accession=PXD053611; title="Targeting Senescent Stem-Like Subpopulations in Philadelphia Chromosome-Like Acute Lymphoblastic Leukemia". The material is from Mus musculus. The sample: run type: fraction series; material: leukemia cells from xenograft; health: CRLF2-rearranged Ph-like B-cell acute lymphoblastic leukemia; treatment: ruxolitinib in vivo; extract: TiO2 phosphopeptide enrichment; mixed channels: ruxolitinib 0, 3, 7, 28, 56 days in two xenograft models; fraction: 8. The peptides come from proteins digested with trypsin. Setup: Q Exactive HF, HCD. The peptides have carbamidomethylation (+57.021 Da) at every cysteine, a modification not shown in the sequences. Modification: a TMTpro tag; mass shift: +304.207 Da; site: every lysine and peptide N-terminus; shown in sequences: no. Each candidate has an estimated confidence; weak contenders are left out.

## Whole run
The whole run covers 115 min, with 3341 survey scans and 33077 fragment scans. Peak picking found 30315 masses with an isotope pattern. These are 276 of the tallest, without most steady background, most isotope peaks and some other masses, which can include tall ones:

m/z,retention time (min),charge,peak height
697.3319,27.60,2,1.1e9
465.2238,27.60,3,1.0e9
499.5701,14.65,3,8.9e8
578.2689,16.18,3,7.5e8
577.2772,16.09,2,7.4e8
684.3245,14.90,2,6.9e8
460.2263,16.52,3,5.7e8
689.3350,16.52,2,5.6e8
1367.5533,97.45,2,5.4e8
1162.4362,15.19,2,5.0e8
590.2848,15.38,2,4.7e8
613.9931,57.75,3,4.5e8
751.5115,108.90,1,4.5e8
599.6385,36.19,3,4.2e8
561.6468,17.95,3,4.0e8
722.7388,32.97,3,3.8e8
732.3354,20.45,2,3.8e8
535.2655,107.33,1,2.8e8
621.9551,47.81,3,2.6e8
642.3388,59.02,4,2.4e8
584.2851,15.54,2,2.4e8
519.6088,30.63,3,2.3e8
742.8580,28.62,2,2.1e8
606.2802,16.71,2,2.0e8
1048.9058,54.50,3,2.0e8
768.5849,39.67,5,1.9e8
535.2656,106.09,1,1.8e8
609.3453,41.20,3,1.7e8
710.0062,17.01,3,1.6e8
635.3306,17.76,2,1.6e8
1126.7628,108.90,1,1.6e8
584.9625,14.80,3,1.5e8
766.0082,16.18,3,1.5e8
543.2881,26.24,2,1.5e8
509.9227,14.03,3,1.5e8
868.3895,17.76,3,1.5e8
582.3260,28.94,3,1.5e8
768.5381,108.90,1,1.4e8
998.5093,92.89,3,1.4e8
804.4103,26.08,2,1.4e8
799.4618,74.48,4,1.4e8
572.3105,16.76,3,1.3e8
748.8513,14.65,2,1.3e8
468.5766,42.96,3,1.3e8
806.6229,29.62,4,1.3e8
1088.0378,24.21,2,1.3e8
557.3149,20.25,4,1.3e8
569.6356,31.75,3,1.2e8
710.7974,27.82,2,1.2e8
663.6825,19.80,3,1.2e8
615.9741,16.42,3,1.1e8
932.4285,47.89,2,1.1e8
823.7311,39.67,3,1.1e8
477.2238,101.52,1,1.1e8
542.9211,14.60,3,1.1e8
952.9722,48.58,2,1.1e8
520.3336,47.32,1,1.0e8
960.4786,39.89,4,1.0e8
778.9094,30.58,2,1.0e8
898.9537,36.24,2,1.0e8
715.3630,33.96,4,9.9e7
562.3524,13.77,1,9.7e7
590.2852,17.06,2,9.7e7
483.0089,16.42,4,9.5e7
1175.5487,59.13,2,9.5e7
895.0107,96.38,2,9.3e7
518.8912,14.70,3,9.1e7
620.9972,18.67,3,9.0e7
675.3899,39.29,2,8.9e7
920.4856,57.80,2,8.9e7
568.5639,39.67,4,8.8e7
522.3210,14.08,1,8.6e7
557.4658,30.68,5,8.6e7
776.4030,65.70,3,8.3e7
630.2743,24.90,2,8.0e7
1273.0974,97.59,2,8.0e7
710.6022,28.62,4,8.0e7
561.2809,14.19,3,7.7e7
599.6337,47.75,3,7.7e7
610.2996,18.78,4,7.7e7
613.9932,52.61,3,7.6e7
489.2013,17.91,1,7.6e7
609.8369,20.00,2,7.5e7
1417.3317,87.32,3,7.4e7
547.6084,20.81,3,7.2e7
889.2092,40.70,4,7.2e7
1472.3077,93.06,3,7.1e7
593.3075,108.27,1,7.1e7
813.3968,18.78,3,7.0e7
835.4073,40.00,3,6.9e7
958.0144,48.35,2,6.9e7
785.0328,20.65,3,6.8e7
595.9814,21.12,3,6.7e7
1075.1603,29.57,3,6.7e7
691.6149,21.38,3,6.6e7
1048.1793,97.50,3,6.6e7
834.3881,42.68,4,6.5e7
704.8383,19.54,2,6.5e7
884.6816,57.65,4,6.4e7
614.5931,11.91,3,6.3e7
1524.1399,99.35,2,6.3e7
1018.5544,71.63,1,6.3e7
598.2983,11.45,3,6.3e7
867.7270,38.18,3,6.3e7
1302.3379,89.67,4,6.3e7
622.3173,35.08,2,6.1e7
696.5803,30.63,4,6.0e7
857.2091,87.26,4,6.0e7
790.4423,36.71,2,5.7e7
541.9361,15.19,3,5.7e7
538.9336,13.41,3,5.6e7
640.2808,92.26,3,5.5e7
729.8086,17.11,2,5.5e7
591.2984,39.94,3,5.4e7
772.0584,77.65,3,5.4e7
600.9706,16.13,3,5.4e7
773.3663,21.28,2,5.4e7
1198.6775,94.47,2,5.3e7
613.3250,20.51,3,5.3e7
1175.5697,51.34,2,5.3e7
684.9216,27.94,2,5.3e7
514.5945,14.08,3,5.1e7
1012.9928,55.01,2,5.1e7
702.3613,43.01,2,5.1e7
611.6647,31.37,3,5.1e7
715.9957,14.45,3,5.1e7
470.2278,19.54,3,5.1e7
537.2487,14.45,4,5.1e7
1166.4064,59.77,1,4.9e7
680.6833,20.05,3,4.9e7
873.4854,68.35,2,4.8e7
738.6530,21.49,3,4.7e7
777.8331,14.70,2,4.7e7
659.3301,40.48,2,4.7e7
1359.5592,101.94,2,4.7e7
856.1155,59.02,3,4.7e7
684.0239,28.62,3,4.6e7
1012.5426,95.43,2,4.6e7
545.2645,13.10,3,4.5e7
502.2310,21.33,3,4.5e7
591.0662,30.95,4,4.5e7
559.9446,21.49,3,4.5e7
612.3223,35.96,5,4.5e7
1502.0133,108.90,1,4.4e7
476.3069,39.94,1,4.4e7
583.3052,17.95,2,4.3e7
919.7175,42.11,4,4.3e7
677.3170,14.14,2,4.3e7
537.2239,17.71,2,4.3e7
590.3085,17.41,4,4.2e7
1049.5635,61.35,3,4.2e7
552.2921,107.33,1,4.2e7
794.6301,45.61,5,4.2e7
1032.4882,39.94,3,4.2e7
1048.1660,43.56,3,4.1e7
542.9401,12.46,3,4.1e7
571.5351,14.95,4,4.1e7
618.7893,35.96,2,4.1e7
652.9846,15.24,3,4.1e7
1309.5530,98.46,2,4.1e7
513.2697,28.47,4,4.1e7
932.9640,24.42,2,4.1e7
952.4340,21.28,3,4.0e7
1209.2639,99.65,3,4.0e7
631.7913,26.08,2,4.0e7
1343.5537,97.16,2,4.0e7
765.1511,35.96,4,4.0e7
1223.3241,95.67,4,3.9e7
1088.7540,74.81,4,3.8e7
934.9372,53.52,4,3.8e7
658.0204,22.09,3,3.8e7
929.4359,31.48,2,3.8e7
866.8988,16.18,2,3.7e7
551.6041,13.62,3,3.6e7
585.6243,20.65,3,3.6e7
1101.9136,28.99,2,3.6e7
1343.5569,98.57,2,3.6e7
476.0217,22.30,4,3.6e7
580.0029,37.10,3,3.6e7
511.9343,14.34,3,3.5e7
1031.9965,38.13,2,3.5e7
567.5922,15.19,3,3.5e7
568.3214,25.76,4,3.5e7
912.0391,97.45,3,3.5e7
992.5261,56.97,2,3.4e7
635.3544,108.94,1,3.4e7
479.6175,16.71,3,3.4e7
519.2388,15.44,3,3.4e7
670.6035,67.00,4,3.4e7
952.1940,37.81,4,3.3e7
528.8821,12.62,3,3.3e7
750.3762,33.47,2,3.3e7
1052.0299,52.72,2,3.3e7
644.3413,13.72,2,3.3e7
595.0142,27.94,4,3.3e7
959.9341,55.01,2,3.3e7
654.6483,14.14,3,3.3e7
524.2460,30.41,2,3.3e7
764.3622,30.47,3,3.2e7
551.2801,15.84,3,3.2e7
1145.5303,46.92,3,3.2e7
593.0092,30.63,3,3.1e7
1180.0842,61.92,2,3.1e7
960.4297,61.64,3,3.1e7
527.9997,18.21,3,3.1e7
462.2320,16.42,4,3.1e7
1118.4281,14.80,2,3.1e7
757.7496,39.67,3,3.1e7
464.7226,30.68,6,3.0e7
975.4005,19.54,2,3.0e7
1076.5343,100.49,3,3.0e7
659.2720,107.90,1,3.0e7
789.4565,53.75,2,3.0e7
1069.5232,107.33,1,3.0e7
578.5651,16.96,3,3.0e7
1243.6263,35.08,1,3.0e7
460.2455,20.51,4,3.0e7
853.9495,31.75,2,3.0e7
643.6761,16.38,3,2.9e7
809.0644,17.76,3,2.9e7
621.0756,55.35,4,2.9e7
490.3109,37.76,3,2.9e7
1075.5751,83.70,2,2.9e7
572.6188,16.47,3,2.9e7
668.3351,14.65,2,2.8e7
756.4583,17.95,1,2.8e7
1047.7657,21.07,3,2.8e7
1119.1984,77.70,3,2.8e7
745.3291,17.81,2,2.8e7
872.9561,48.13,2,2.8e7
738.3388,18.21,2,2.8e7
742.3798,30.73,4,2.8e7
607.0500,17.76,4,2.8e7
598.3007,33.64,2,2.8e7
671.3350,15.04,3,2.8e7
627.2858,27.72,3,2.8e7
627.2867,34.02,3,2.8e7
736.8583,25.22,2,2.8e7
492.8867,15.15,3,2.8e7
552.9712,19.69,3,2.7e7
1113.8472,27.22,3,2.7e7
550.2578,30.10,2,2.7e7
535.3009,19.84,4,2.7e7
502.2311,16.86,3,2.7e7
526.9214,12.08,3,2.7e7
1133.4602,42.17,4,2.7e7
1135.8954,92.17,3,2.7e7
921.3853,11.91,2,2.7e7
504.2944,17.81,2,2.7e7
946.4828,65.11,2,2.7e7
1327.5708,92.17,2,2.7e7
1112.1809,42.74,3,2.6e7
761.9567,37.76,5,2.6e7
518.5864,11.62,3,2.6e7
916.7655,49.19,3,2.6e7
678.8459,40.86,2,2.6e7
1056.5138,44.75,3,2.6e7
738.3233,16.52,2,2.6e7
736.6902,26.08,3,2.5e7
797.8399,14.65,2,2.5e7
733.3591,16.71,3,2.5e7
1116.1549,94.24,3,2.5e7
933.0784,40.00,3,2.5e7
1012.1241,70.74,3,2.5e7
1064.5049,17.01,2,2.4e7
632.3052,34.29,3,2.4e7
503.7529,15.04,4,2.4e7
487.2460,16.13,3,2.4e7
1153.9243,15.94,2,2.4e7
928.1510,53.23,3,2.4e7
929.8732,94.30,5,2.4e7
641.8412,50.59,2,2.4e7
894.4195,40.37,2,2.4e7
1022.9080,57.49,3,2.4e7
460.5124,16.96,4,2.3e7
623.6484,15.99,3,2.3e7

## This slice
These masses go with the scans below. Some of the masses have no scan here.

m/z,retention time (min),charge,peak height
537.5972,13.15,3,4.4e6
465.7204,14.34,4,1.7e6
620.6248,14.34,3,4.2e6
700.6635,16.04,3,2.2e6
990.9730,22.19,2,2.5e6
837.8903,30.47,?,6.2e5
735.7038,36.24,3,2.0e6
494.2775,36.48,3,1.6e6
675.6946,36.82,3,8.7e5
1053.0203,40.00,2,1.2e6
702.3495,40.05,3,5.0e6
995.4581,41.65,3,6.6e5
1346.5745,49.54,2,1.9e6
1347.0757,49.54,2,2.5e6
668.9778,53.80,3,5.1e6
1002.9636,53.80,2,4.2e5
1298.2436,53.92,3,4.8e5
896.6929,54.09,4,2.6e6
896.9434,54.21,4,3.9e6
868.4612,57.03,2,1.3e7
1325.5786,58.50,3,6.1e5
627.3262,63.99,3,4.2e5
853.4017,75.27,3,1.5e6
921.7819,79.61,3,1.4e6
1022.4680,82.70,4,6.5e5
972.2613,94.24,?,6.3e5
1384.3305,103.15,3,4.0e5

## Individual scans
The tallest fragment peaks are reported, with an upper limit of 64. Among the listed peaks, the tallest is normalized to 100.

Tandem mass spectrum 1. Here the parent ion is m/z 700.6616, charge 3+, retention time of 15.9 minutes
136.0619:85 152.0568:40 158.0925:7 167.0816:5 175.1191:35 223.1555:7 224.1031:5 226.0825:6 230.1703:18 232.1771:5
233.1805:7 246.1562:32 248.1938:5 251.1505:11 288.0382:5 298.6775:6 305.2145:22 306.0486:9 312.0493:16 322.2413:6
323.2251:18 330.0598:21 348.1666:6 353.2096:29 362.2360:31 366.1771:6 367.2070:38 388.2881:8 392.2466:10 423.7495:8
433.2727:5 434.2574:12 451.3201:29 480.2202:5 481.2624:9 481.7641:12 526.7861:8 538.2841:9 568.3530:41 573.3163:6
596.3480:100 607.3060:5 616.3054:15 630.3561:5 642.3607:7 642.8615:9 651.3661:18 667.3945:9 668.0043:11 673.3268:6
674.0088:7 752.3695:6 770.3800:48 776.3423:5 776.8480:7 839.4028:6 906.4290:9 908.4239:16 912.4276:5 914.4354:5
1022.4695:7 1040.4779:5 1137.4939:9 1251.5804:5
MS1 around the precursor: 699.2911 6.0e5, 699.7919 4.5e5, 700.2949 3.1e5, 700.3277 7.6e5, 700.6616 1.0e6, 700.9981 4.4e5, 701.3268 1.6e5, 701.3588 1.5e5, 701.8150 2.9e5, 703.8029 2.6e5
Annotated peaks: 175.1191 y1 +R | 246.1562 y2 +A | 616.3054 y6 | 673.3268 y7 +G | 770.3800 y8 +P | 362.2360 b1 +G | 596.3480 b3 +PH | 298.6775 b3 2+ | 367.2070 b4 2+ +H | 423.7495 b5 2+ +L | 481.2624 b6 2+ +D | 538.2841 b7 2+ +N | 158.0925 y1-NH3 | 752.3695 y8-H2O | 839.4028 y9-H3PO4 | 1040.4779 y11-H3PO4 | 568.3530 a3 | 223.1555 int(HL-CO) | 251.1505 int(HL) | 366.1771 int(HLD) | 480.2202 int(HLDN) | 305.2145 tag ion | 481.7641 b6 2+ isotope
Candidate sequences: {"GPHHLDNSS[Phospho]PGPGSEAR isolated at M+1": "highly likely"}

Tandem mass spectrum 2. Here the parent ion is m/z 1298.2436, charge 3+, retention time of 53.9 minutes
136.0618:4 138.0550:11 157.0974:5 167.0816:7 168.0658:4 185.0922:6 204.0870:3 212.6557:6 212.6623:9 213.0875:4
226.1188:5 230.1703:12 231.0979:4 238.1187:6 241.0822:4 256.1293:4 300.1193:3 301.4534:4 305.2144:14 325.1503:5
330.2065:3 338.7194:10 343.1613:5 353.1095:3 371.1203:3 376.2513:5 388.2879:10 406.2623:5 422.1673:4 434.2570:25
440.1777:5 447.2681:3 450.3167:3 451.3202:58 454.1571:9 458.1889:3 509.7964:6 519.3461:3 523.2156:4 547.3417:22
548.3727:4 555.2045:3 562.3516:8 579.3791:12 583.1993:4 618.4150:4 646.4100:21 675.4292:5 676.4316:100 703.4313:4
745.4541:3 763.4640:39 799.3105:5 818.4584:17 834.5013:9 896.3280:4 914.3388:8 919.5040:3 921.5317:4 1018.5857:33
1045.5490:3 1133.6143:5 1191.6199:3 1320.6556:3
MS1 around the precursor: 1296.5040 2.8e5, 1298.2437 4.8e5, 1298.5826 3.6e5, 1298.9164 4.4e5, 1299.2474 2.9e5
Annotated peaks: 451.3202 y1 +K | 579.3791 y2 +Q | 676.4316 y3 +P | 338.7194 y3 2+ | 763.4640 y4 +S | 834.5013 y5 +A | 921.5317 y6 +S | 1018.5857 y7 +P | 509.7964 y7 2+ | 1133.6143 y8 +D | 434.2570 b1 +E | 547.3417 b2 +L | 646.4100 b3 +V | 703.4313 b4 +G | 818.4584 b5 +D | 919.5040 b6 +T | 1191.6199 b9 +GSQ | 1320.6556 b10 +E | 562.3516 y2-NH3 | 330.2065 y3-NH3 2+ | 745.4541 y4-H2O | 1045.5490 b8-H2O | 406.2623 a1 | 519.3461 a2 | 618.4150 a3 | 157.0974 int(VG) | 167.0816 int(PS-H2O) | 185.0922 int(PS) | 213.0875 int(DP) | 226.1188 int(QP) | 231.0979 int(ET) | 238.1187 int(PSA-H2O) | 256.1293 int(PSA) | 300.1193 int(DPS) | 343.1613 int(PSAS) | 305.2144 tag ion
Candidate sequences: {"ELVGDTGSQEGDNEQPSGS[Phospho]ETEEDPSASPQK": "less likely", "ELVGDTGSQEGDNEQPS[Phospho]GSETEEDPSASPQK": "less likely", "ELVGDTGSQEGDNEQPSGSET[Phospho]EEDPSASPQK": "less likely"}
Same sequence; the site is what is uncertain.

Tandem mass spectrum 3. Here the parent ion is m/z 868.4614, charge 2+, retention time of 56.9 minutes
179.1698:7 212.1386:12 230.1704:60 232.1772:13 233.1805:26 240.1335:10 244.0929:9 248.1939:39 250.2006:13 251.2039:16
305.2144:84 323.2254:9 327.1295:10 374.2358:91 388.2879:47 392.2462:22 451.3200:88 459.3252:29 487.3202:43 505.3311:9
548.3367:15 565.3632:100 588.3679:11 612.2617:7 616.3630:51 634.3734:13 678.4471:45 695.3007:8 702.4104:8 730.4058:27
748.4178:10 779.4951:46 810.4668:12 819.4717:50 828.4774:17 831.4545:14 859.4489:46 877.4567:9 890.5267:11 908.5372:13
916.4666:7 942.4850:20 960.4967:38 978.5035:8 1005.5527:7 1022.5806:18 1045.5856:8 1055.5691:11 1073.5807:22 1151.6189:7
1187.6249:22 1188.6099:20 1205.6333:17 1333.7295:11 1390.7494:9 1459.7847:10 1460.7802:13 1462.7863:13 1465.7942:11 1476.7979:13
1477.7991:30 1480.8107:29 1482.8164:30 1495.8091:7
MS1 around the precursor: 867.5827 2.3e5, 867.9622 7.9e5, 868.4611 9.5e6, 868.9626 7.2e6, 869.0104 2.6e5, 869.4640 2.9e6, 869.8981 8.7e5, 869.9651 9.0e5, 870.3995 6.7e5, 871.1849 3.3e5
Annotated peaks: 451.3200 y1 +K | 565.3632 y2 +N | 678.4471 y3 +L | 779.4951 y4 +T | 908.5372 y5 +E | 1022.5806 y6 +N | 1151.6189 y7 +E | 548.3367 y2-NH3 | 890.5267 y5-H2O | 1005.5527 y6-NH3 | 487.3202 b2-H3PO4 | 616.3630 b3-H3PO4 | 730.4058 b4-H3PO4 | 960.4967 b6-H3PO4 | 1073.5807 b7-H3PO4 | 1187.6249 b8-H3PO4 | 819.4717 precursor-H3PO4 2+ | 859.4489 precursor-H2O 2+ | 244.0929 int(EN) | 305.2144 tag ion
Candidate sequences: {"S[Phospho]LENETLNK": "almost certain"}

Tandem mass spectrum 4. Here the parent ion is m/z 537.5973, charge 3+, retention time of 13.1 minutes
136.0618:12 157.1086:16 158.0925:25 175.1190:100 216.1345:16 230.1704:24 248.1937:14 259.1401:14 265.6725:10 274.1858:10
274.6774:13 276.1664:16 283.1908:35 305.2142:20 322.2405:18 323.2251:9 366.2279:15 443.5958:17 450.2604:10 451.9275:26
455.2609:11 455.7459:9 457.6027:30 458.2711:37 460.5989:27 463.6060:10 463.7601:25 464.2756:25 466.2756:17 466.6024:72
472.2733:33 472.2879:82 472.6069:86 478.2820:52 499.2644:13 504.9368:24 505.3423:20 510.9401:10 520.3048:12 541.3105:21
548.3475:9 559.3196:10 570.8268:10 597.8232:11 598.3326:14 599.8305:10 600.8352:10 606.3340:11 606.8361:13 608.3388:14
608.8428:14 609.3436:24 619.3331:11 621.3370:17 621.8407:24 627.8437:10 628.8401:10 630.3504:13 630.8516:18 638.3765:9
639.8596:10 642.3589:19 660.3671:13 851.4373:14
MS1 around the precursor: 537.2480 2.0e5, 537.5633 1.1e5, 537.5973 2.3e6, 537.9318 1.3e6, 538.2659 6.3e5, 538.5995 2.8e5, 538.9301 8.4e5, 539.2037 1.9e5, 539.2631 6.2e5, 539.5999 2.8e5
Annotated peaks: 175.1190 y1 +R | 276.1664 y2 +T | 472.2879 y4 +PV | 548.3475 b2 +SR | 274.6774 b2 2+ | 157.1086 y1-H2O | 158.0925 y1-NH3 | 259.1401 y2-NH3 | 455.2609 y4-NH3 | 541.3105 y5-H3PO4 | 642.3589 y6-H3PO4 | 265.6725 b2-H2O 2+ | 504.9368 precursor-H3PO4 3+ | 305.2142 tag ion
Candidate sequences: {"SRS[Phospho]RTS[Phospho]PVTR": "less likely", "SRS[Phospho]RT[Phospho]SPVTR": "less likely", "S[Phospho]RS[Phospho]RTSPVTR": "less likely", "S[Phospho]RSRTS[Phospho]PVTR": "less likely"}
Same sequence; the site is what is uncertain.

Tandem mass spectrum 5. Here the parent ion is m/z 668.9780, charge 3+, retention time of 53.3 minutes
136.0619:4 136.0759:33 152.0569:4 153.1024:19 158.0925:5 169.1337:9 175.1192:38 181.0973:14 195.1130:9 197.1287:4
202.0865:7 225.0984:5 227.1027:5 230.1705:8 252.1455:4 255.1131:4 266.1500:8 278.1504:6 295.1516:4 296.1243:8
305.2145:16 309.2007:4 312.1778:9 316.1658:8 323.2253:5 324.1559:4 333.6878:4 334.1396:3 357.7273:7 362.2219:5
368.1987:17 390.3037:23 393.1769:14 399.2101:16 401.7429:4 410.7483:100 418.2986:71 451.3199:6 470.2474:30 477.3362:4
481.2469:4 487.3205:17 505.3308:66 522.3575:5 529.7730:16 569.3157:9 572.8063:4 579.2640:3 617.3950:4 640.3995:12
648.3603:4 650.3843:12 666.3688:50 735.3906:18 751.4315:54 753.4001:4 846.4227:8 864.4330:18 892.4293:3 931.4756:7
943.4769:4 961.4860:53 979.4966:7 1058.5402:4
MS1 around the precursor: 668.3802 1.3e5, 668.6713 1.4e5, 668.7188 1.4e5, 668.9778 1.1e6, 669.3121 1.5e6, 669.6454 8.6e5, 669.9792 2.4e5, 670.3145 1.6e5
Annotated peaks: 175.1192 y1 +R | 312.1778 y2 +H | 399.2101 y3 +S | 470.2474 y4 +A | 569.3157 y5 +V | 666.3688 y6 +P | 333.6878 y6 2+ | 418.2986 b1 +I | 505.3308 b2 +S | 158.0925 y1-NH3 | 295.1516 y2-NH3 | 648.3603 y6-H2O | 735.3906 y7-H3PO4 | 368.1987 y7-H3PO4 2+ | 864.4330 y8-H3PO4 | 961.4860 y9-H3PO4 | 481.2469 y9-H3PO4 2+ | 1058.5402 y10-H3PO4 | 529.7730 y10-H3PO4 2+ | 487.3205 b2-H2O | 650.3843 b3-H2O | 751.4315 b4-H3PO4 | 390.3037 a1 | 477.3362 a2 | 640.3995 a3 | 169.1337 int(PV-CO) | 195.1130 int(PP) | 197.1287 int(PV) | 225.0984 int(SH) | 227.1027 int(PE) | 324.1559 int(PPE) | 136.0759 immonium Y | 305.2145 tag ion
Candidate sequences: {"ISYT[Phospho]PPES[Phospho]PVASHR": "almost certain"}

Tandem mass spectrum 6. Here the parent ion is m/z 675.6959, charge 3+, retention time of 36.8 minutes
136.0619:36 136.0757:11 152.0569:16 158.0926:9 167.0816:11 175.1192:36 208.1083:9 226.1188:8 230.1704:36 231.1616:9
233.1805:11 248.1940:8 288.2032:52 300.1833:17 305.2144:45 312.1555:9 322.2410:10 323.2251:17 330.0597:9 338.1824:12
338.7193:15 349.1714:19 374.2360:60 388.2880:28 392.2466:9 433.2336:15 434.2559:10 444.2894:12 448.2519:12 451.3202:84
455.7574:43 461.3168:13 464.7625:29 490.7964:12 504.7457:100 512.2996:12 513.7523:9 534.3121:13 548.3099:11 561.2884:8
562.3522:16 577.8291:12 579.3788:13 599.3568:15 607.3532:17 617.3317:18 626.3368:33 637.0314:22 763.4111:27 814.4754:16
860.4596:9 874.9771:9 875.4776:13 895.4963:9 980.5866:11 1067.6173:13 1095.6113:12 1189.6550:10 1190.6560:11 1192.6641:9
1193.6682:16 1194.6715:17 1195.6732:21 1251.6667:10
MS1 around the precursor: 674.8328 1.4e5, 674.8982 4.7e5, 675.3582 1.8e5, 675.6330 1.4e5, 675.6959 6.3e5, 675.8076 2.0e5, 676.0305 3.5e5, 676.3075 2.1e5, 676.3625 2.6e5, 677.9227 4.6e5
Annotated peaks: 451.3202 y1 +K | 579.3788 y2 +Q | 338.7193 y3 2+ +P | 461.3168 b1 +R | 231.1616 b1 2+ | 895.4963 b5 | 448.2519 b5 2+ | 1095.6113 b7 +IS | 548.3099 b7 2+ | 562.3522 y2-NH3 | 607.3532 b2-NH3 | 1251.6667 b9-H3PO4 | 626.3368 b9-H3PO4 2+ | 1067.6173 a7 | 136.0757 immonium Y | 305.2144 tag ion
Candidate sequences: {"RYPSSISSS[Phospho]PQK": "highly likely", "RYPSSISS[Phospho]SPQK": "less likely"}
Same sequence; the site is what is uncertain.

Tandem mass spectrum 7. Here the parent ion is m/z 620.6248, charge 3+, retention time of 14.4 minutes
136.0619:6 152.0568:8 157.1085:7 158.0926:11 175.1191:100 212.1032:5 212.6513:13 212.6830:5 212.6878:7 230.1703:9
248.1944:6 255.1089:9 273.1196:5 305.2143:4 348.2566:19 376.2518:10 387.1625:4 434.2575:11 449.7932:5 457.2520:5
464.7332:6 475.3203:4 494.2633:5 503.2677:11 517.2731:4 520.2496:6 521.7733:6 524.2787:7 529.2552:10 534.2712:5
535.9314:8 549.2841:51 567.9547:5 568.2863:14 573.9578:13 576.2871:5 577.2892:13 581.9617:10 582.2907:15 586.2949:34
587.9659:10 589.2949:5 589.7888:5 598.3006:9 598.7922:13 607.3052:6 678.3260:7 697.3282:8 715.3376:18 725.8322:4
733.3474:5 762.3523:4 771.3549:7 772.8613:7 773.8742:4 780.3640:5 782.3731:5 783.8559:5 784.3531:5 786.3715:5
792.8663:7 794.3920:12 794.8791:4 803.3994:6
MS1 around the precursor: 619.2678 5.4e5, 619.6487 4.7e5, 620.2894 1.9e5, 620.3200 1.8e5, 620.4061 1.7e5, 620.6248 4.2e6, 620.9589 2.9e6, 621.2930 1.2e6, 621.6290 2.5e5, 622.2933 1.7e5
Annotated peaks: 175.1191 y1 +R | 517.2731 y4 +IND | 434.2575 b1 +E | 549.2841 b2 +D | 678.3260 b3 +E | 524.2787 b6 2+ +GRR | 157.1085 y1-H2O | 158.0926 y1-NH3 | 273.1196 y2-NH3 | 387.1625 y3-NH3 | 586.2949 y5-H3PO4 | 715.3376 y6-H3PO4 | 607.3052 y10-H3PO4 2+ | 794.3920 b11-H3PO4 2+ | 587.9659 precursor-H3PO4 3+ | 305.2143 tag ion
Candidate sequences: {"EDEGRRES[Phospho]INDR": "almost certain"}

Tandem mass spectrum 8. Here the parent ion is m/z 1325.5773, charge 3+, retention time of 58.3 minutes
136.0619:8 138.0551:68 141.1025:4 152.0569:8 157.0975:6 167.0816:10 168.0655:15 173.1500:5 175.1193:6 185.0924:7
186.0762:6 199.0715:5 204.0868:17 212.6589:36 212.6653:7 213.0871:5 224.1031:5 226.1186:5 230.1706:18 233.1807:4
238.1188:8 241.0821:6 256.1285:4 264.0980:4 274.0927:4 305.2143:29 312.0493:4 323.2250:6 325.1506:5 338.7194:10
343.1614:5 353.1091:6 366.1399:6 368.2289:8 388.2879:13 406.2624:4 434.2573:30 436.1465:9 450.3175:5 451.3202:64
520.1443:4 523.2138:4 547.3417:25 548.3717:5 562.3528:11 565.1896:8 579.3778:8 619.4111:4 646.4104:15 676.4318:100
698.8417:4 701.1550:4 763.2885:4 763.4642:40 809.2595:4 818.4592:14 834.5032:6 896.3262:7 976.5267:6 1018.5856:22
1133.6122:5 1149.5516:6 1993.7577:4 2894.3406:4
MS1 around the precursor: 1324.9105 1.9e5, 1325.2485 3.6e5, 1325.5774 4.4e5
Annotated peaks: 451.3202 y1 +K | 579.3778 y2 +Q | 676.4318 y3 +P | 338.7194 y3 2+ | 763.4642 y4 +S | 834.5032 y5 +A | 1018.5856 y7 +PS | 1133.6122 y8 +D | 434.2573 b1 +E | 547.3417 b2 +L | 646.4104 b3 +V | 818.4592 b5 +GD | 976.5267 b7 +TG | 562.3528 y2-NH3 | 406.2624 a1 | 157.0975 int(VG) | 167.0816 int(PS-H2O) | 185.0924 int(PS) | 213.0871 int(DP) | 226.1186 int(QP) | 238.1188 int(PSA-H2O) | 256.1285 int(PSA) | 343.1614 int(PSAS) | 305.2143 tag ion
Candidate sequences: {"ELVGDTGS[Phospho]QEGDNEQPSGS[Phospho]ETEEDPSASPQK isolated at M+2": "less likely", "ELVGDTGS[Phospho]QEGDNEQPSGSET[Phospho]EEDPSASPQK isolated at M+2": "less likely", "ELVGDTGS[Phospho]QEGDNEQPS[Phospho]GSETEEDPSASPQK isolated at M+2": "less likely"}
Same sequence; the site is what is uncertain.

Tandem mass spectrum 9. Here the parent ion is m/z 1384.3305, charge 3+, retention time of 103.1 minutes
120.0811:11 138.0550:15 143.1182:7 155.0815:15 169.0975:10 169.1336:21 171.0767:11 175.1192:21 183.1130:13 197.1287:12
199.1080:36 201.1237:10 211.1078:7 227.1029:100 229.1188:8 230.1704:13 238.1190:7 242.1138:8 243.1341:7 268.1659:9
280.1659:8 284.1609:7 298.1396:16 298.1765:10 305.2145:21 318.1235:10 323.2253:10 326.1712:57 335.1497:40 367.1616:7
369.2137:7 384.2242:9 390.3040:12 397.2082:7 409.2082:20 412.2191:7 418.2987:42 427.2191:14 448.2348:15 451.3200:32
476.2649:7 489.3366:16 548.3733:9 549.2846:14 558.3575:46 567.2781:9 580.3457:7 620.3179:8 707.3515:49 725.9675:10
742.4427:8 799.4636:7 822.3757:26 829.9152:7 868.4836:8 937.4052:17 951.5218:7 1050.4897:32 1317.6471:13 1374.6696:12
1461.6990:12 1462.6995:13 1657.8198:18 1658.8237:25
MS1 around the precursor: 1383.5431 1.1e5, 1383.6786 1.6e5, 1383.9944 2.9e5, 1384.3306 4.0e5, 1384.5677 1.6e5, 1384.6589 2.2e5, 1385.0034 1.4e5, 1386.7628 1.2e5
Annotated peaks: 175.1192 y1 +R | 335.1497 y2 +C | 448.2348 y3 +I | 549.2846 y4 +T | 620.3179 y5 +A | 707.3515 y6 +S | 822.3757 y7 +D | 937.4052 y8 +D | 1050.4897 y9 +L | 1317.6471 y12 +PGI | 1374.6696 y13 +G | 1461.6990 y14 +S | 418.2987 b1 +L | 489.3366 b2 +A | 318.1235 y2-NH3 | 558.3575 b3-H3PO4 | 742.4427 b5-H3PO4 | 799.4636 b6-H3PO4 | 390.3040 a1 | 242.1138 int(PSG) | 268.1659 int(VAP) | 284.1609 int(PVS) | 298.1396 int(APE) | 326.1712 int(PEV) | 397.2082 int(VAPE) | 427.2191 int(PEVT) | 305.2145 tag ion | 1462.6995 y14 isotope
Candidate sequences: {"LAS[Phospho]PSGSTSSGLEVVAPEVTS[Phospho]APVSGPGILDDSATICR isolated at M+2": "less likely", "LAS[Phospho]PSGS[Phospho]TSSGLEVVAPEVTSAPVSGPGILDDSATICR isolated at M+2": "less likely", "LAS[Phospho]PSGSTSS[Phospho]GLEVVAPEVTSAPVSGPGILDDSATICR isolated at M+2": "less likely", "LAS[Phospho]PSGSTSSGLEVVAPEVT[Phospho]SAPVSGPGILDDSATICR isolated at M+2": "less likely"}
Same sequence; the site is what is uncertain.

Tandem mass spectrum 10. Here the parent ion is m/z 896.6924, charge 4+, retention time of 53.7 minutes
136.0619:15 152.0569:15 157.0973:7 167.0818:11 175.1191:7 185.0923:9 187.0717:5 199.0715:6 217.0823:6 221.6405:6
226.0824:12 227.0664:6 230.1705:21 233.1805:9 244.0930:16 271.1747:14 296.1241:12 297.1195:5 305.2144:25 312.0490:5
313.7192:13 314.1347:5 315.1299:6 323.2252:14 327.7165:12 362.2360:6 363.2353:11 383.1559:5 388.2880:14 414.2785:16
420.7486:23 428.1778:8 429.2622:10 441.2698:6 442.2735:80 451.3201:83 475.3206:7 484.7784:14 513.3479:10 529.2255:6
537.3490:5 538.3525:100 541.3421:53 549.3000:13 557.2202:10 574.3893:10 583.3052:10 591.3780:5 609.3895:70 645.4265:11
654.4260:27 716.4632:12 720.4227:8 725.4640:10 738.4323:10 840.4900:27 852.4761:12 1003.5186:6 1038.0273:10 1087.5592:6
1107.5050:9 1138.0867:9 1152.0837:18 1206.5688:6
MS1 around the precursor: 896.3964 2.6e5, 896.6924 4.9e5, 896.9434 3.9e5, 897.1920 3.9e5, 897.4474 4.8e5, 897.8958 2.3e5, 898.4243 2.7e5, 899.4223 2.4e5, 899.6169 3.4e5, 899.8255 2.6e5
Annotated peaks: -
Candidate sequences: not identified

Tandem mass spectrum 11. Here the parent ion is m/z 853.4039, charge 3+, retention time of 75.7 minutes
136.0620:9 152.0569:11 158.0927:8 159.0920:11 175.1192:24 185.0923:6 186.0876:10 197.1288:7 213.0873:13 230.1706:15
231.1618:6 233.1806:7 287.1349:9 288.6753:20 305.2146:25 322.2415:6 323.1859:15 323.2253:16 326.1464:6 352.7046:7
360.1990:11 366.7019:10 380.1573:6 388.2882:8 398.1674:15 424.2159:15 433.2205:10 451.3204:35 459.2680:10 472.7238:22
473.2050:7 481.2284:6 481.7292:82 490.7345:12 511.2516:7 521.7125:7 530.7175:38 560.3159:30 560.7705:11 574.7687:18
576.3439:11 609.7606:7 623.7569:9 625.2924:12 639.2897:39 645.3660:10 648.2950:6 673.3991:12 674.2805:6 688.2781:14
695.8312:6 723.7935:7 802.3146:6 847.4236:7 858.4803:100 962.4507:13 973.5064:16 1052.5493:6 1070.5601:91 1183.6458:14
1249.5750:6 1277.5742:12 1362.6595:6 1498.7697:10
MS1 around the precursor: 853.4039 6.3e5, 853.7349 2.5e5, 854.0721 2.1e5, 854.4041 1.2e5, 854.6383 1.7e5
Annotated peaks: 175.1192 y1 +R | 360.1990 y3 +GQ | 459.2680 y4 +V | 560.3159 y5 +T | 673.3991 y6 +I | 858.4803 y8 +GQ | 973.5064 y9 +D | 1070.5601 y10 +P | 1183.6458 y11 +I | 1498.7697 y13 +WE | 231.1618 b1 2+ +R | 576.3439 b2 +D | 288.6753 b2 2+ | 473.2050 b5 2+ +S[Phospho]SD | 530.7175 b6 2+ +D | 623.7569 b7 2+ +W | 688.2781 b8 2+ +E | 158.0927 y1-NH3 | 1052.5493 y10-H2O | 645.3660 b3-H3PO4 | 323.1859 b3-H3PO4 2+ | 366.7019 b4-H3PO4 2+ | 847.4236 b5-H3PO4 | 424.2159 b5-H3PO4 2+ | 962.4507 b6-H3PO4 | 481.7292 b6-H3PO4 2+ | 521.7125 b6-H2O 2+ | 574.7687 b7-H3PO4 2+ | 1277.5742 b8-H3PO4 | 639.2897 b8-H3PO4 2+ | 695.8312 b9-H3PO4 2+ | 185.0923 int(PD-CO) | 186.0876 int(GQ) | 213.0873 int(PD) | 398.1674 int(PDGQ) | 511.2516 int(PDGQI) | 159.0920 immonium W | 305.2146 tag ion
Candidate sequences: {"RDS[Phospho]SDDWEIPDGQITVGQR": "highly likely"}

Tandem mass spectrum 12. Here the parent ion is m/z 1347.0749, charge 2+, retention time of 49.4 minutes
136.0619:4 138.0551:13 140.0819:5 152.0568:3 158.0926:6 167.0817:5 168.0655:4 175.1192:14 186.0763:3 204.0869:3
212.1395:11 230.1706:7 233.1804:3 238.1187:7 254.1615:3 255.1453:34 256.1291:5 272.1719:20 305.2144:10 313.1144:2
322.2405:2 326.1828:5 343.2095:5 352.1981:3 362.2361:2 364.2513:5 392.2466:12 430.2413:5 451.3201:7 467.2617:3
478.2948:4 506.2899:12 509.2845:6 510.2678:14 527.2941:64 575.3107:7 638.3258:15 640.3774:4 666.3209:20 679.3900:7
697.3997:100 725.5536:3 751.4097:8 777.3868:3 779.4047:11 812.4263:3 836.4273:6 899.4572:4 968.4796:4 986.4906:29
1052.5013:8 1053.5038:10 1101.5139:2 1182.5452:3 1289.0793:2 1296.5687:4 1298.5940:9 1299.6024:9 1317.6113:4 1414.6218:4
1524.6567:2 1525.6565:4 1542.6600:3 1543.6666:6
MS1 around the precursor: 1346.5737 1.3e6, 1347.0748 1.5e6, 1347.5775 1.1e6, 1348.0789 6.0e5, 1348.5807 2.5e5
Annotated peaks: 175.1192 y1 +R | 272.1719 y2 +P | 343.2095 y3 +A | 430.2413 y4 +S | 527.2941 y5 +P | 640.3774 y6 +I | 697.3997 y7 +G | 812.4263 y8 +D | 899.4572 y9 +S | 986.4906 y10 +S | 1101.5139 y11 +D | 392.2466 b1 +S | 506.2899 b2 +N | 666.3209 b3 +C | 779.4047 b4 +L | 836.4273 b5 +G | 1052.5013 b7 +TD | 1296.5687 b9 +ED | 158.0926 y1-NH3 | 254.1615 y2-H2O | 255.1453 y2-NH3 | 326.1828 y3-NH3 | 509.2845 y5-H2O | 510.2678 y5-NH3 | 679.3900 y7-H2O | 968.4796 y10-H2O | 1298.5940 y13-H3PO4 | 1542.6600 y15-H3PO4 | 364.2513 a1 | 478.2948 a2 | 638.3258 a3 | 751.4097 a4 | 238.1187 int(PSA-H2O) | 256.1291 int(PSA) | 305.2144 tag ion | 1053.5038 b7 isotope | 1299.6024 y13-H3PO4 isotope | 1543.6666 y15-H3PO4 isotope
Candidate sequences: {"SNCLGTDEDS[Phospho]QDSSDGIPSAPR isolated at M+1": "almost certain"}

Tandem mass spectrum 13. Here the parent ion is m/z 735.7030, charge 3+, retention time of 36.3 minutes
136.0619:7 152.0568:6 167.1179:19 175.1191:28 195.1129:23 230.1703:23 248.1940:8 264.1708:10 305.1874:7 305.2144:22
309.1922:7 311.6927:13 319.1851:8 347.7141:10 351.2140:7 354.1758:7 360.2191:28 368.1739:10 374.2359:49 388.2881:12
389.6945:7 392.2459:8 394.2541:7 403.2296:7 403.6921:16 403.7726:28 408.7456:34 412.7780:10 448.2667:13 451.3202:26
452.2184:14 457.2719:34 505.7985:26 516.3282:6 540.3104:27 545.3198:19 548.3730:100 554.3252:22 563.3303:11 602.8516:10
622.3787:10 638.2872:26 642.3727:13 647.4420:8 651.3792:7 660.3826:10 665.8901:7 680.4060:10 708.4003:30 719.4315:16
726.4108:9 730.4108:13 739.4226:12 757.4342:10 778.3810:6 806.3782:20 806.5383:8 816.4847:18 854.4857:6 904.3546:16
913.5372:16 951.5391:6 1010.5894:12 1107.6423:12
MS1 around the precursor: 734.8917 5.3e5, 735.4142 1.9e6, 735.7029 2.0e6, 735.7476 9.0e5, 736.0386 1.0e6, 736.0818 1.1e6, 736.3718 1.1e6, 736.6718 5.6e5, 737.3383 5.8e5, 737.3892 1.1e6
Annotated peaks: 175.1191 y1 +R | 622.3787 y5 | 311.6927 y5 2+ | 719.4315 y6 +P | 360.2191 y6 2+ | 816.4847 y7 +P | 408.7456 y7 2+ | 913.5372 y8 +P | 457.2719 y8 2+ | 1010.5894 y9 +P | 505.7985 y9 2+ | 1107.6423 y10 +P | 554.3252 y10 2+ | 602.8516 y11 2+ +P | 651.3792 y12 2+ +P | 904.3546 b5 | 638.2872 b3-H3PO4 | 806.3782 b5-H3PO4 | 351.2140 int(PPR) | 448.2667 int(PPPR) | 545.3198 int(PPPPR) | 642.3727 int(PPPPPR) | 305.2144 tag ion
Candidate sequences: {"S[Phospho]PS[Phospho]PAPPPPPPPPPPRR": "almost certain"}

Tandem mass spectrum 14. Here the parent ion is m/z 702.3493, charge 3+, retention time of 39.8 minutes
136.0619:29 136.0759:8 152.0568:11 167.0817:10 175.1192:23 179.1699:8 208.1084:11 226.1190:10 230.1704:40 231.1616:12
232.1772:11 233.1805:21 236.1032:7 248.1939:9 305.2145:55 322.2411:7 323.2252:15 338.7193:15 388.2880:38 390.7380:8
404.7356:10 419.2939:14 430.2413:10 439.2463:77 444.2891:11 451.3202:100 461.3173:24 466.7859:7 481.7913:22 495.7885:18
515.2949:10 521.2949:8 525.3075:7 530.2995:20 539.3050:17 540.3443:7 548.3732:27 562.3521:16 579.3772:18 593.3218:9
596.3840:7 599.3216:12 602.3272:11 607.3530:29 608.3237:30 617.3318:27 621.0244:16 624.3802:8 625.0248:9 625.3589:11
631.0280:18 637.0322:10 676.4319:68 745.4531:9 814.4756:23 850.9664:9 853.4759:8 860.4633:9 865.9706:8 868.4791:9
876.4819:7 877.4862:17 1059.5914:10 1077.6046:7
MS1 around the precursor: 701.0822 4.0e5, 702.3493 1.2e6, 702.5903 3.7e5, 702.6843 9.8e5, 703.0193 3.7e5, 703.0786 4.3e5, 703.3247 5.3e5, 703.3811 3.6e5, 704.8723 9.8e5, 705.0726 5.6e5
Relative to scan 6, this peptide measures about 79.96 Da heavier. The peaks in common include that scan's b1, b1 2+, y1, y2 and y3 2+.
Annotated peaks: 451.3202 y1 +K | 579.3772 y2 +Q | 676.4319 y3 +P | 338.7193 y3 2+ | 461.3173 b1 +R | 231.1616 b1 2+ | 624.3802 b2 +Y | 404.7356 b4 2+ +PS | 562.3521 y2-NH3 | 745.4531 y4-H3PO4 | 607.3530 b2-NH3 | 877.4862 b5-H3PO4 | 439.2463 b5-H3PO4 2+ | 495.7885 b6-H3PO4 2+ | 1077.6046 b7-H3PO4 | 539.3050 b7-H3PO4 2+ | 596.3840 a2 | 136.0759 immonium Y | 305.2145 tag ion
Candidate sequences: {"RYPSS[Phospho]ISSS[Phospho]PQK": "highly likely", "RYPSS[Phospho]ISS[Phospho]SPQK": "less likely"}
Same sequence; the site is what is uncertain.

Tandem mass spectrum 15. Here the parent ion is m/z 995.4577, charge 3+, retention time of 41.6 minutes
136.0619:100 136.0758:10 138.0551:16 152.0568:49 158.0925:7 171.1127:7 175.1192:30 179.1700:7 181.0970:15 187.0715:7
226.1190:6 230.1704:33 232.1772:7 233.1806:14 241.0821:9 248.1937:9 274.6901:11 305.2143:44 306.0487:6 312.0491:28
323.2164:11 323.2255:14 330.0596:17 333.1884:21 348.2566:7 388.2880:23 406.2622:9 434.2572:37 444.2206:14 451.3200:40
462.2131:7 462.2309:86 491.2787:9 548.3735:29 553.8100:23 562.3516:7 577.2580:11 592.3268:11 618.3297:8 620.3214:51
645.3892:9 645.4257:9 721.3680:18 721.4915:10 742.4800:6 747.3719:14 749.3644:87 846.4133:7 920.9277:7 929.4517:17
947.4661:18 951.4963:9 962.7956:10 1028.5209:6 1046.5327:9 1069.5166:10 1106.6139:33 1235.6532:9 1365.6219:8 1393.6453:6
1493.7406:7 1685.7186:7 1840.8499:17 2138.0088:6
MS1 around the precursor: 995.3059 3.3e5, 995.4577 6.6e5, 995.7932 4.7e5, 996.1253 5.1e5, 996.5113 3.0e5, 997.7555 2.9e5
Annotated peaks: 175.1192 y1 +R | 1493.7406 y10 | 747.3719 y10 2+ | 434.2572 b1 +E | 491.2787 b2 +G | 620.3214 b3 +E | 749.3644 b4 +E | 846.4133 b5 +P | 947.4661 b6 +T | 1046.5327 b7 +V | 158.0925 y1-NH3 | 1840.8499 y13-H3PO4 | 920.9277 y13-H3PO4 2+ | 2138.0088 y16-H3PO4 | 1069.5166 y16-H3PO4 2+ | 929.4517 b6-H2O | 1028.5209 b7-H2O | 1393.6453 b10-H3PO4 | 406.2622 a1 | 592.3268 a3 | 721.3680 a4 | 962.7956 precursor-H3PO4 3+ | 645.3892 int(PKD) | 136.0758 immonium Y | 305.2143 tag ion
Candidate sequences: {"EGEEPTVYS[Phospho]DDEEPKDETAR": "highly likely"}

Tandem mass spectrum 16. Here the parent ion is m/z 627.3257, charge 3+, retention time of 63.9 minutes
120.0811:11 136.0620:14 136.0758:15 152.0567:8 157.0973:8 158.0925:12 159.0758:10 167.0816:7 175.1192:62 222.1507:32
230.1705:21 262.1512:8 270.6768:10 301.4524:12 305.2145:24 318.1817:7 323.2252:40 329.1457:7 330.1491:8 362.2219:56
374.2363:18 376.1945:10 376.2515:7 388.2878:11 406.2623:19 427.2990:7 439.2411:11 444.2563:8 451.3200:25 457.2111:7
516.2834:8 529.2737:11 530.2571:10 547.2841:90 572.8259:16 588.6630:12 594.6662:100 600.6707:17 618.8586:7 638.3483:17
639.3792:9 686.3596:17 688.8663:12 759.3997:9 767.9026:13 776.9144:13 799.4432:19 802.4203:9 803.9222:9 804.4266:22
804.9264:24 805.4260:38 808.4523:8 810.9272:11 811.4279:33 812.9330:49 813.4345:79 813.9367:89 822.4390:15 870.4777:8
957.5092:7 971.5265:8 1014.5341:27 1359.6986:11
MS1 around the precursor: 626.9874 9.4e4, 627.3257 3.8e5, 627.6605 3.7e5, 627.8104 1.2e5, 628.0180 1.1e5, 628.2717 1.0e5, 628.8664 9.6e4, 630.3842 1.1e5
Annotated peaks: 175.1192 y1 +R | 262.1512 y2 +S | 547.2841 y5 +PST | 444.2563 y8 2+ +ALR | 516.2834 y10 2+ +GS | 572.8259 y11 2+ +L | 406.2623 b1 +T | 158.0925 y1-NH3 | 529.2737 y5-H2O | 530.2571 y5-NH3 | 686.3596 y6-NH3 | 799.4432 y7-NH3 | 870.4777 y8-NH3 | 957.5092 y9-NH3 | 1014.5341 y10-NH3 | 688.8663 y13-H3PO4 2+ | 638.3483 b3-H3PO4 | 808.4523 b5-H3PO4 | 594.6662 precursor-H3PO4 3+ | 136.0758 immonium Y | 305.2145 tag ion
Candidate sequences: {"TYS[Phospho]LGSALRPSTSR": "almost certain"}

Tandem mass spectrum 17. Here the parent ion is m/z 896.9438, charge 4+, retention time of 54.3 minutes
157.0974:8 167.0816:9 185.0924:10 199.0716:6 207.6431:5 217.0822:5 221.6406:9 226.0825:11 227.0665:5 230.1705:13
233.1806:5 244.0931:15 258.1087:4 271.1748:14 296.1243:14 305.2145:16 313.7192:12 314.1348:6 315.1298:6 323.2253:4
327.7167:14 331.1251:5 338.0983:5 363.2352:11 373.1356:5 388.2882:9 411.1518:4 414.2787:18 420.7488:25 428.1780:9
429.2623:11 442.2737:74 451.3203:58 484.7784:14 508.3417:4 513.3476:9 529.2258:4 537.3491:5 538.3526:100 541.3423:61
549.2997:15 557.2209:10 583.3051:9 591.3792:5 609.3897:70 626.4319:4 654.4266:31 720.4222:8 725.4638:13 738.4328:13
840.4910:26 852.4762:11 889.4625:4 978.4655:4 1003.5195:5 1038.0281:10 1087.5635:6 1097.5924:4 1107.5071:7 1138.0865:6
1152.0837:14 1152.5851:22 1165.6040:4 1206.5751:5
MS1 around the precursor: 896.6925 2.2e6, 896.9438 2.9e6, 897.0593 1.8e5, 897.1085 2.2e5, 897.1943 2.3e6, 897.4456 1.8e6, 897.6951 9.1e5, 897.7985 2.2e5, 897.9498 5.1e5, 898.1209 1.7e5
Annotated peaks: -
Candidate sequences: unassigned

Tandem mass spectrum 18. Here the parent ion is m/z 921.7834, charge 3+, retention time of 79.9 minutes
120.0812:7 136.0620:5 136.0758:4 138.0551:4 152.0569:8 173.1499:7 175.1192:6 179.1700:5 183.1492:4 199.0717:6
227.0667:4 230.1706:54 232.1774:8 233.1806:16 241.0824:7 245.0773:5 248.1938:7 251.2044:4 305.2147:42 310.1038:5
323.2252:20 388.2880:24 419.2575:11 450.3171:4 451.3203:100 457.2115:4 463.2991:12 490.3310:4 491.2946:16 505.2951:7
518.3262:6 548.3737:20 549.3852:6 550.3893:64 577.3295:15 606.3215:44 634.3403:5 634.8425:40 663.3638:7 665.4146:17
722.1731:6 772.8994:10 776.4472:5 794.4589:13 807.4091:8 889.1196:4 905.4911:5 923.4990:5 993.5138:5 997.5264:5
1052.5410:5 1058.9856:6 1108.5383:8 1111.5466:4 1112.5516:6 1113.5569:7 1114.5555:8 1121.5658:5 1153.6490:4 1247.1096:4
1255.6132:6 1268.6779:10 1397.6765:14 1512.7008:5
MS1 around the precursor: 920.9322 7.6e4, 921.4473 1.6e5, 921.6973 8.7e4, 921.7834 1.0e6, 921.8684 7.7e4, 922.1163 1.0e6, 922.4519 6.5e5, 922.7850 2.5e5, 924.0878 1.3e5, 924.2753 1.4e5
Annotated peaks: 451.3203 y1 +K | 550.3893 y2 +V | 665.4146 y3 +D | 794.4589 y4 +E | 923.4990 y5 +E | 1052.5410 y6 +E | 491.2946 b1 +W | 606.3215 b2 +D | 1153.6490 b4 +KD | 577.3295 b4 2+ | 1268.6779 b5 +D | 634.8425 b5 2+ | 772.8994 b7 2+ +FE | 776.4472 y4-H2O | 905.4911 y5-H2O | 1121.5658 y7-H3PO4 | 1397.6765 y9-H3PO4 | 1512.7008 y10-H3PO4 | 807.4091 b8-H3PO4 2+ | 463.2991 a1 | 889.1196 precursor-H3PO4 3+ | 227.0667 int(ED-H2O) | 245.0773 int(ED) | 663.3638 int(DKD) | 120.0812 immonium F | 305.2147 tag ion
Candidate sequences: {"WDKDDFES[Phospho]EEEDVK": "almost certain"}

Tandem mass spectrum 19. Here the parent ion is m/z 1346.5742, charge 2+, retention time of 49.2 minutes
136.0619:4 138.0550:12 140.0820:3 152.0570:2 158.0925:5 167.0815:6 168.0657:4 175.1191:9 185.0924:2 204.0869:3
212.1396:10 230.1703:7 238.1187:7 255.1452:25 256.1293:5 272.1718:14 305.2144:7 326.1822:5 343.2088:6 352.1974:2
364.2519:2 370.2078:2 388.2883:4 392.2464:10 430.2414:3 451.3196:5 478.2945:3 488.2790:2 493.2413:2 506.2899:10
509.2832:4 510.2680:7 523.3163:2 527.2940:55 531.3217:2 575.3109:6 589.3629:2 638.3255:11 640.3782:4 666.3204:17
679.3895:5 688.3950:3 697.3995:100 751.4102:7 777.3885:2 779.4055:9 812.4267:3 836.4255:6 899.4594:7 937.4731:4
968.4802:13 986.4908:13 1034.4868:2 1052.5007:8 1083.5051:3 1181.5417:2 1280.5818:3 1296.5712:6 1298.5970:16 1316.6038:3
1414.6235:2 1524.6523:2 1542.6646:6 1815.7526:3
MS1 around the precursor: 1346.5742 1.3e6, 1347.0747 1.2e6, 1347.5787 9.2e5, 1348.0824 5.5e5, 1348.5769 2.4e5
Annotated peaks: 175.1191 y1 +R | 272.1718 y2 +P | 343.2088 y3 +A | 430.2414 y4 +S | 527.2940 y5 +P | 640.3782 y6 +I | 697.3995 y7 +G | 812.4267 y8 +D | 899.4594 y9 +S | 986.4908 y10 +S | 392.2464 b1 +S | 506.2899 b2 +N | 666.3204 b3 +C | 779.4055 b4 +L | 836.4255 b5 +G | 937.4731 b6 +T | 1052.5007 b7 +D | 1181.5417 b8 +E | 1296.5712 b9 +D | 158.0925 y1-NH3 | 255.1452 y2-NH3 | 326.1822 y3-NH3 | 509.2832 y5-H2O | 510.2680 y5-NH3 | 679.3895 y7-H2O | 968.4802 y10-H2O | 1083.5051 y11-H2O | 1298.5970 y13-H3PO4 | 1542.6646 y15-H3PO4 | 1815.7526 y18-H3PO4 | 488.2790 b2-H2O | 1034.4868 b7-H2O | 364.2519 a1 | 478.2945 a2 | 638.3255 a3 | 751.4102 a4 | 167.0815 int(PS-H2O) | 185.0924 int(PS) | 238.1187 int(PSA-H2O) | 256.1293 int(PSA) | 305.2144 tag ion
Candidate sequences: {"SNCLGTDEDS[Phospho]QDSSDGIPSAPR": "about even", "SNCLGTDEDSQDS[Phospho]SDGIPSAPR": "about even"}
Same sequence; the site is what is uncertain.

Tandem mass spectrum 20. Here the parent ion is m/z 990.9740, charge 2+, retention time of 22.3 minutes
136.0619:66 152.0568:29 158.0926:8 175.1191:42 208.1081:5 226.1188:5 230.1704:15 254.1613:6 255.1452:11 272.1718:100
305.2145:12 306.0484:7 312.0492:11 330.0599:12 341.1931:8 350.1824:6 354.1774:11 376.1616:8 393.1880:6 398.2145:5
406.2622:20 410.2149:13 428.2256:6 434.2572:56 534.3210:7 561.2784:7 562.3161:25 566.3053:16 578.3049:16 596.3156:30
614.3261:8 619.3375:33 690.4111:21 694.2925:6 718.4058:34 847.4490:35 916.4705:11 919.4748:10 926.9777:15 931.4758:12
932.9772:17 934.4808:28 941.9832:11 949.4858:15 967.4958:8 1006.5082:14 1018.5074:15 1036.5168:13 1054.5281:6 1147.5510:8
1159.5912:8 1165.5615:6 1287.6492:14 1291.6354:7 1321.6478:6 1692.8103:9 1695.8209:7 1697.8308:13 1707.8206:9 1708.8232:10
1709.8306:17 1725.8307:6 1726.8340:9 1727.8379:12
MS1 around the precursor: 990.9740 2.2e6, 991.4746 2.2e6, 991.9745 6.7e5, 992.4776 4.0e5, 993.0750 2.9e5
Annotated peaks: 175.1191 y1 +R | 272.1718 y2 +P | 694.2925 y6 | 434.2572 b1 +E | 562.3161 b2 +Q | 619.3375 b3 +G | 718.4058 b4 +V | 847.4490 b5 +E | 934.4808 b6 +S | 1159.5912 b9 +PGA | 1287.6492 b10 +Q | 158.0926 y1-NH3 | 254.1613 y2-H2O | 255.1452 y2-NH3 | 341.1931 y3-H3PO4 | 428.2256 y4-H3PO4 | 596.3156 y6-H3PO4 | 949.4858 y10-H3PO4 | 1036.5168 y11-H3PO4 | 1165.5615 y12-H3PO4 | 1321.6478 y14-H3PO4 | 916.4705 b6-H2O | 406.2622 a1 | 534.3210 a2 | 690.4111 a4 | 941.9832 precursor-H3PO4 2+ | 226.1188 int(QP) | 354.1774 int(PGAQ) | 305.2145 tag ion
Candidate sequences: {"EQGVESPGAQPASS[Phospho]PR": "almost certain"}

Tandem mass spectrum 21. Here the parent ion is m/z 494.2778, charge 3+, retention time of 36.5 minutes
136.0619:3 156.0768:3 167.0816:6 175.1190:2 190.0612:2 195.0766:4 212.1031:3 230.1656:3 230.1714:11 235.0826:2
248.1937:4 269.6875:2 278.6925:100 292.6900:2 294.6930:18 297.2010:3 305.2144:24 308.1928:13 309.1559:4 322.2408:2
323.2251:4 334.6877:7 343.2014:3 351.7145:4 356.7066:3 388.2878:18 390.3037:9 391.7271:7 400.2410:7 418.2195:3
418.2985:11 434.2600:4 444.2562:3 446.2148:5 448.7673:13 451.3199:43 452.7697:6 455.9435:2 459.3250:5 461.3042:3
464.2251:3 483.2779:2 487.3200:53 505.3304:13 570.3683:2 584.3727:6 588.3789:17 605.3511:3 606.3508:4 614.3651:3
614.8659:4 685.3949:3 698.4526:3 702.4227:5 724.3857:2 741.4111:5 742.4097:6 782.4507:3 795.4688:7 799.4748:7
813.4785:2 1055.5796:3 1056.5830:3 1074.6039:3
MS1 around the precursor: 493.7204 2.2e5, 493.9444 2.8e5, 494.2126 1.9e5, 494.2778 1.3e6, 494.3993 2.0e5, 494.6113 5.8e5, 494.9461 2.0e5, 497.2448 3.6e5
Annotated peaks: 451.3199 y1 +K | 588.3789 y2 +H | 294.6930 y2 2+ | 702.4227 y3 +N | 351.7145 y3 2+ | 799.4748 y4 +P | 400.2410 y4 2+ | 448.7673 y5 2+ +P | 418.2985 b1 +L | 570.3683 y2-H2O | 685.3949 y3-NH3 | 343.2014 y3-NH3 2+ | 782.4507 y4-NH3 | 391.7271 y4-NH3 2+ | 483.2779 y6-H3PO4 2+ | 487.3200 b2-H3PO4 | 584.3727 b3-H3PO4 | 795.4688 b5-H3PO4 | 390.3037 a1 | 212.1031 int(PN) | 309.1559 int(PPN) | 446.2148 int(PPNH) | 305.2144 tag ion
Candidate sequences: {"LS[Phospho]PPNHK": "almost certain"}

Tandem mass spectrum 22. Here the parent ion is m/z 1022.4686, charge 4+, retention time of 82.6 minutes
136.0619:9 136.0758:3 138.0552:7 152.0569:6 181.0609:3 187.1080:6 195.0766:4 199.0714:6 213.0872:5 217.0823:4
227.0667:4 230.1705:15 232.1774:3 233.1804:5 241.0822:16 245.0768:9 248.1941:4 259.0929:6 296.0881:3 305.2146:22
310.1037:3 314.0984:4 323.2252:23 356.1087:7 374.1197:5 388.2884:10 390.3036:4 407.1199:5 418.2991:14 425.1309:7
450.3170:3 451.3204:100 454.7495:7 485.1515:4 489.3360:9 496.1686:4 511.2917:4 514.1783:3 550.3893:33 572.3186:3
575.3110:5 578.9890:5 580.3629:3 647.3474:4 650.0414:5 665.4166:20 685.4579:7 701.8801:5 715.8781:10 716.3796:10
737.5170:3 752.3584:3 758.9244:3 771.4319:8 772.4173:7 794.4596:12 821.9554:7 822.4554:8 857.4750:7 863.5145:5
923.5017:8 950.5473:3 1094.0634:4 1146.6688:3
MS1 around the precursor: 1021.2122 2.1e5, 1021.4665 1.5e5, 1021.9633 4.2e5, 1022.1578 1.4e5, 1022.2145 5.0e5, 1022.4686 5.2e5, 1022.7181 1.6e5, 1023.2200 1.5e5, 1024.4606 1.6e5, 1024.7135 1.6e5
Annotated peaks: -
Candidate sequences: no reliable match

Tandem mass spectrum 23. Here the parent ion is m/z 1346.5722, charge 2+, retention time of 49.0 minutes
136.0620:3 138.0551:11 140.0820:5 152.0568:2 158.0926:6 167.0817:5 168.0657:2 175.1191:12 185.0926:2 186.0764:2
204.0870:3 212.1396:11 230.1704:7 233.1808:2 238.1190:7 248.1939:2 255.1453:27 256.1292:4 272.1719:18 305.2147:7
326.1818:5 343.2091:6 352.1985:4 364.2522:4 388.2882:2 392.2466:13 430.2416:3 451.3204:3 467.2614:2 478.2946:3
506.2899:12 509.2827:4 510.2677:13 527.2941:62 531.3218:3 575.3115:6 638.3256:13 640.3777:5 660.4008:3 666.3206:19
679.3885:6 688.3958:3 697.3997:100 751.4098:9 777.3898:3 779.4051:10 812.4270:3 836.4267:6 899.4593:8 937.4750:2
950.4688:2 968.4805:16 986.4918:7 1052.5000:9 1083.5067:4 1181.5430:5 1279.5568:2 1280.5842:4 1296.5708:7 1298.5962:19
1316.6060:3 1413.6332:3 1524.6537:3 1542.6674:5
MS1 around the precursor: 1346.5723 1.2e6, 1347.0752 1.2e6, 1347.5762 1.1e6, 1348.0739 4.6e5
Annotated peaks: 175.1191 y1 +R | 272.1719 y2 +P | 343.2091 y3 +A | 430.2416 y4 +S | 527.2941 y5 +P | 640.3777 y6 +I | 697.3997 y7 +G | 812.4270 y8 +D | 899.4593 y9 +S | 392.2466 b1 +S | 506.2899 b2 +N | 666.3206 b3 +C | 779.4051 b4 +L | 836.4267 b5 +G | 937.4750 b6 +T | 1052.5000 b7 +D | 1181.5430 b8 +E | 1296.5708 b9 +D | 158.0926 y1-NH3 | 255.1453 y2-NH3 | 326.1818 y3-NH3 | 509.2827 y5-H2O | 510.2677 y5-NH3 | 679.3885 y7-H2O | 968.4805 y10-H3PO4 | 1083.5067 y11-H3PO4 | 1298.5962 y13-H3PO4 | 1413.6332 y14-H3PO4 | 1542.6674 y15-H3PO4 | 364.2522 a1 | 478.2946 a2 | 638.3256 a3 | 751.4098 a4 | 167.0817 int(PS-H2O) | 185.0926 int(PS) | 238.1190 int(PSA-H2O) | 256.1292 int(PSA) | 305.2147 tag ion
Candidate sequences: {"SNCLGTDEDSQDS[Phospho]SDGIPSAPR": "more likely than not", "SNCLGTDEDS[Phospho]QDSSDGIPSAPR": "less likely"}
Same sequence; the site is what is uncertain.

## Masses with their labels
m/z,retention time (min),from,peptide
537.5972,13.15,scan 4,SRS[Phospho]RTS[Phospho]PVTR (site uncertain)
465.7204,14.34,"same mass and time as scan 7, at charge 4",EDEGRRES[Phospho]INDR
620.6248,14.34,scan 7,EDEGRRES[Phospho]INDR
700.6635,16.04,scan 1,GPHHLDNSS[Phospho]PGPGSEAR isolated at M+1
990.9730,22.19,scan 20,EQGVESPGAQPASS[Phospho]PR
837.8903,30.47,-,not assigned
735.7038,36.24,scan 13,S[Phospho]PS[Phospho]PAPPPPPPPPPPRR
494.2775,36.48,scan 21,LS[Phospho]PPNHK
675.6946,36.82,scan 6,RYPSSISSS[Phospho]PQK (site uncertain)
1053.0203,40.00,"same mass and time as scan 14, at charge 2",RYPSS[Phospho]ISSS[Phospho]PQK (site uncertain)
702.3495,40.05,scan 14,RYPSS[Phospho]ISSS[Phospho]PQK (site uncertain)
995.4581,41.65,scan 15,EGEEPTVYS[Phospho]DDEEPKDETAR
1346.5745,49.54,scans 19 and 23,SNCLGTDEDSQDS[Phospho]SDGIPSAPR (site uncertain)
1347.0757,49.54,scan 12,SNCLGTDEDS[Phospho]QDSSDGIPSAPR isolated at M+1
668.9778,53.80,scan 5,ISYT[Phospho]PPES[Phospho]PVASHR
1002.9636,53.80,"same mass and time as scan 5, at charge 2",ISYT[Phospho]PPES[Phospho]PVASHR
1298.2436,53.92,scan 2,ELVGDTGSQEGDNEQPSGS[Phospho]ETEEDPSASPQK (site uncertain)
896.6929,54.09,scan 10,not assigned
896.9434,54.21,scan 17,not assigned
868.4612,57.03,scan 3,S[Phospho]LENETLNK
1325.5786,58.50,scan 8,ELVGDTGS[Phospho]QEGDNEQPSGS[Phospho]ETEEDPSASPQK isolated at M+2 (only a guess)
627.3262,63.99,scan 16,TYS[Phospho]LGSALRPSTSR
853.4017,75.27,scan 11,RDS[Phospho]SDDWEIPDGQITVGQR
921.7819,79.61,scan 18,WDKDDFES[Phospho]EEEDVK
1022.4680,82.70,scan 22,not assigned
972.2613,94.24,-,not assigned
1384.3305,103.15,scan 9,LAS[Phospho]PSGSTSSGLEVVAPEVTS[Phospho]APVSGPGILDDSATICR isolated at M+2 (only a guess)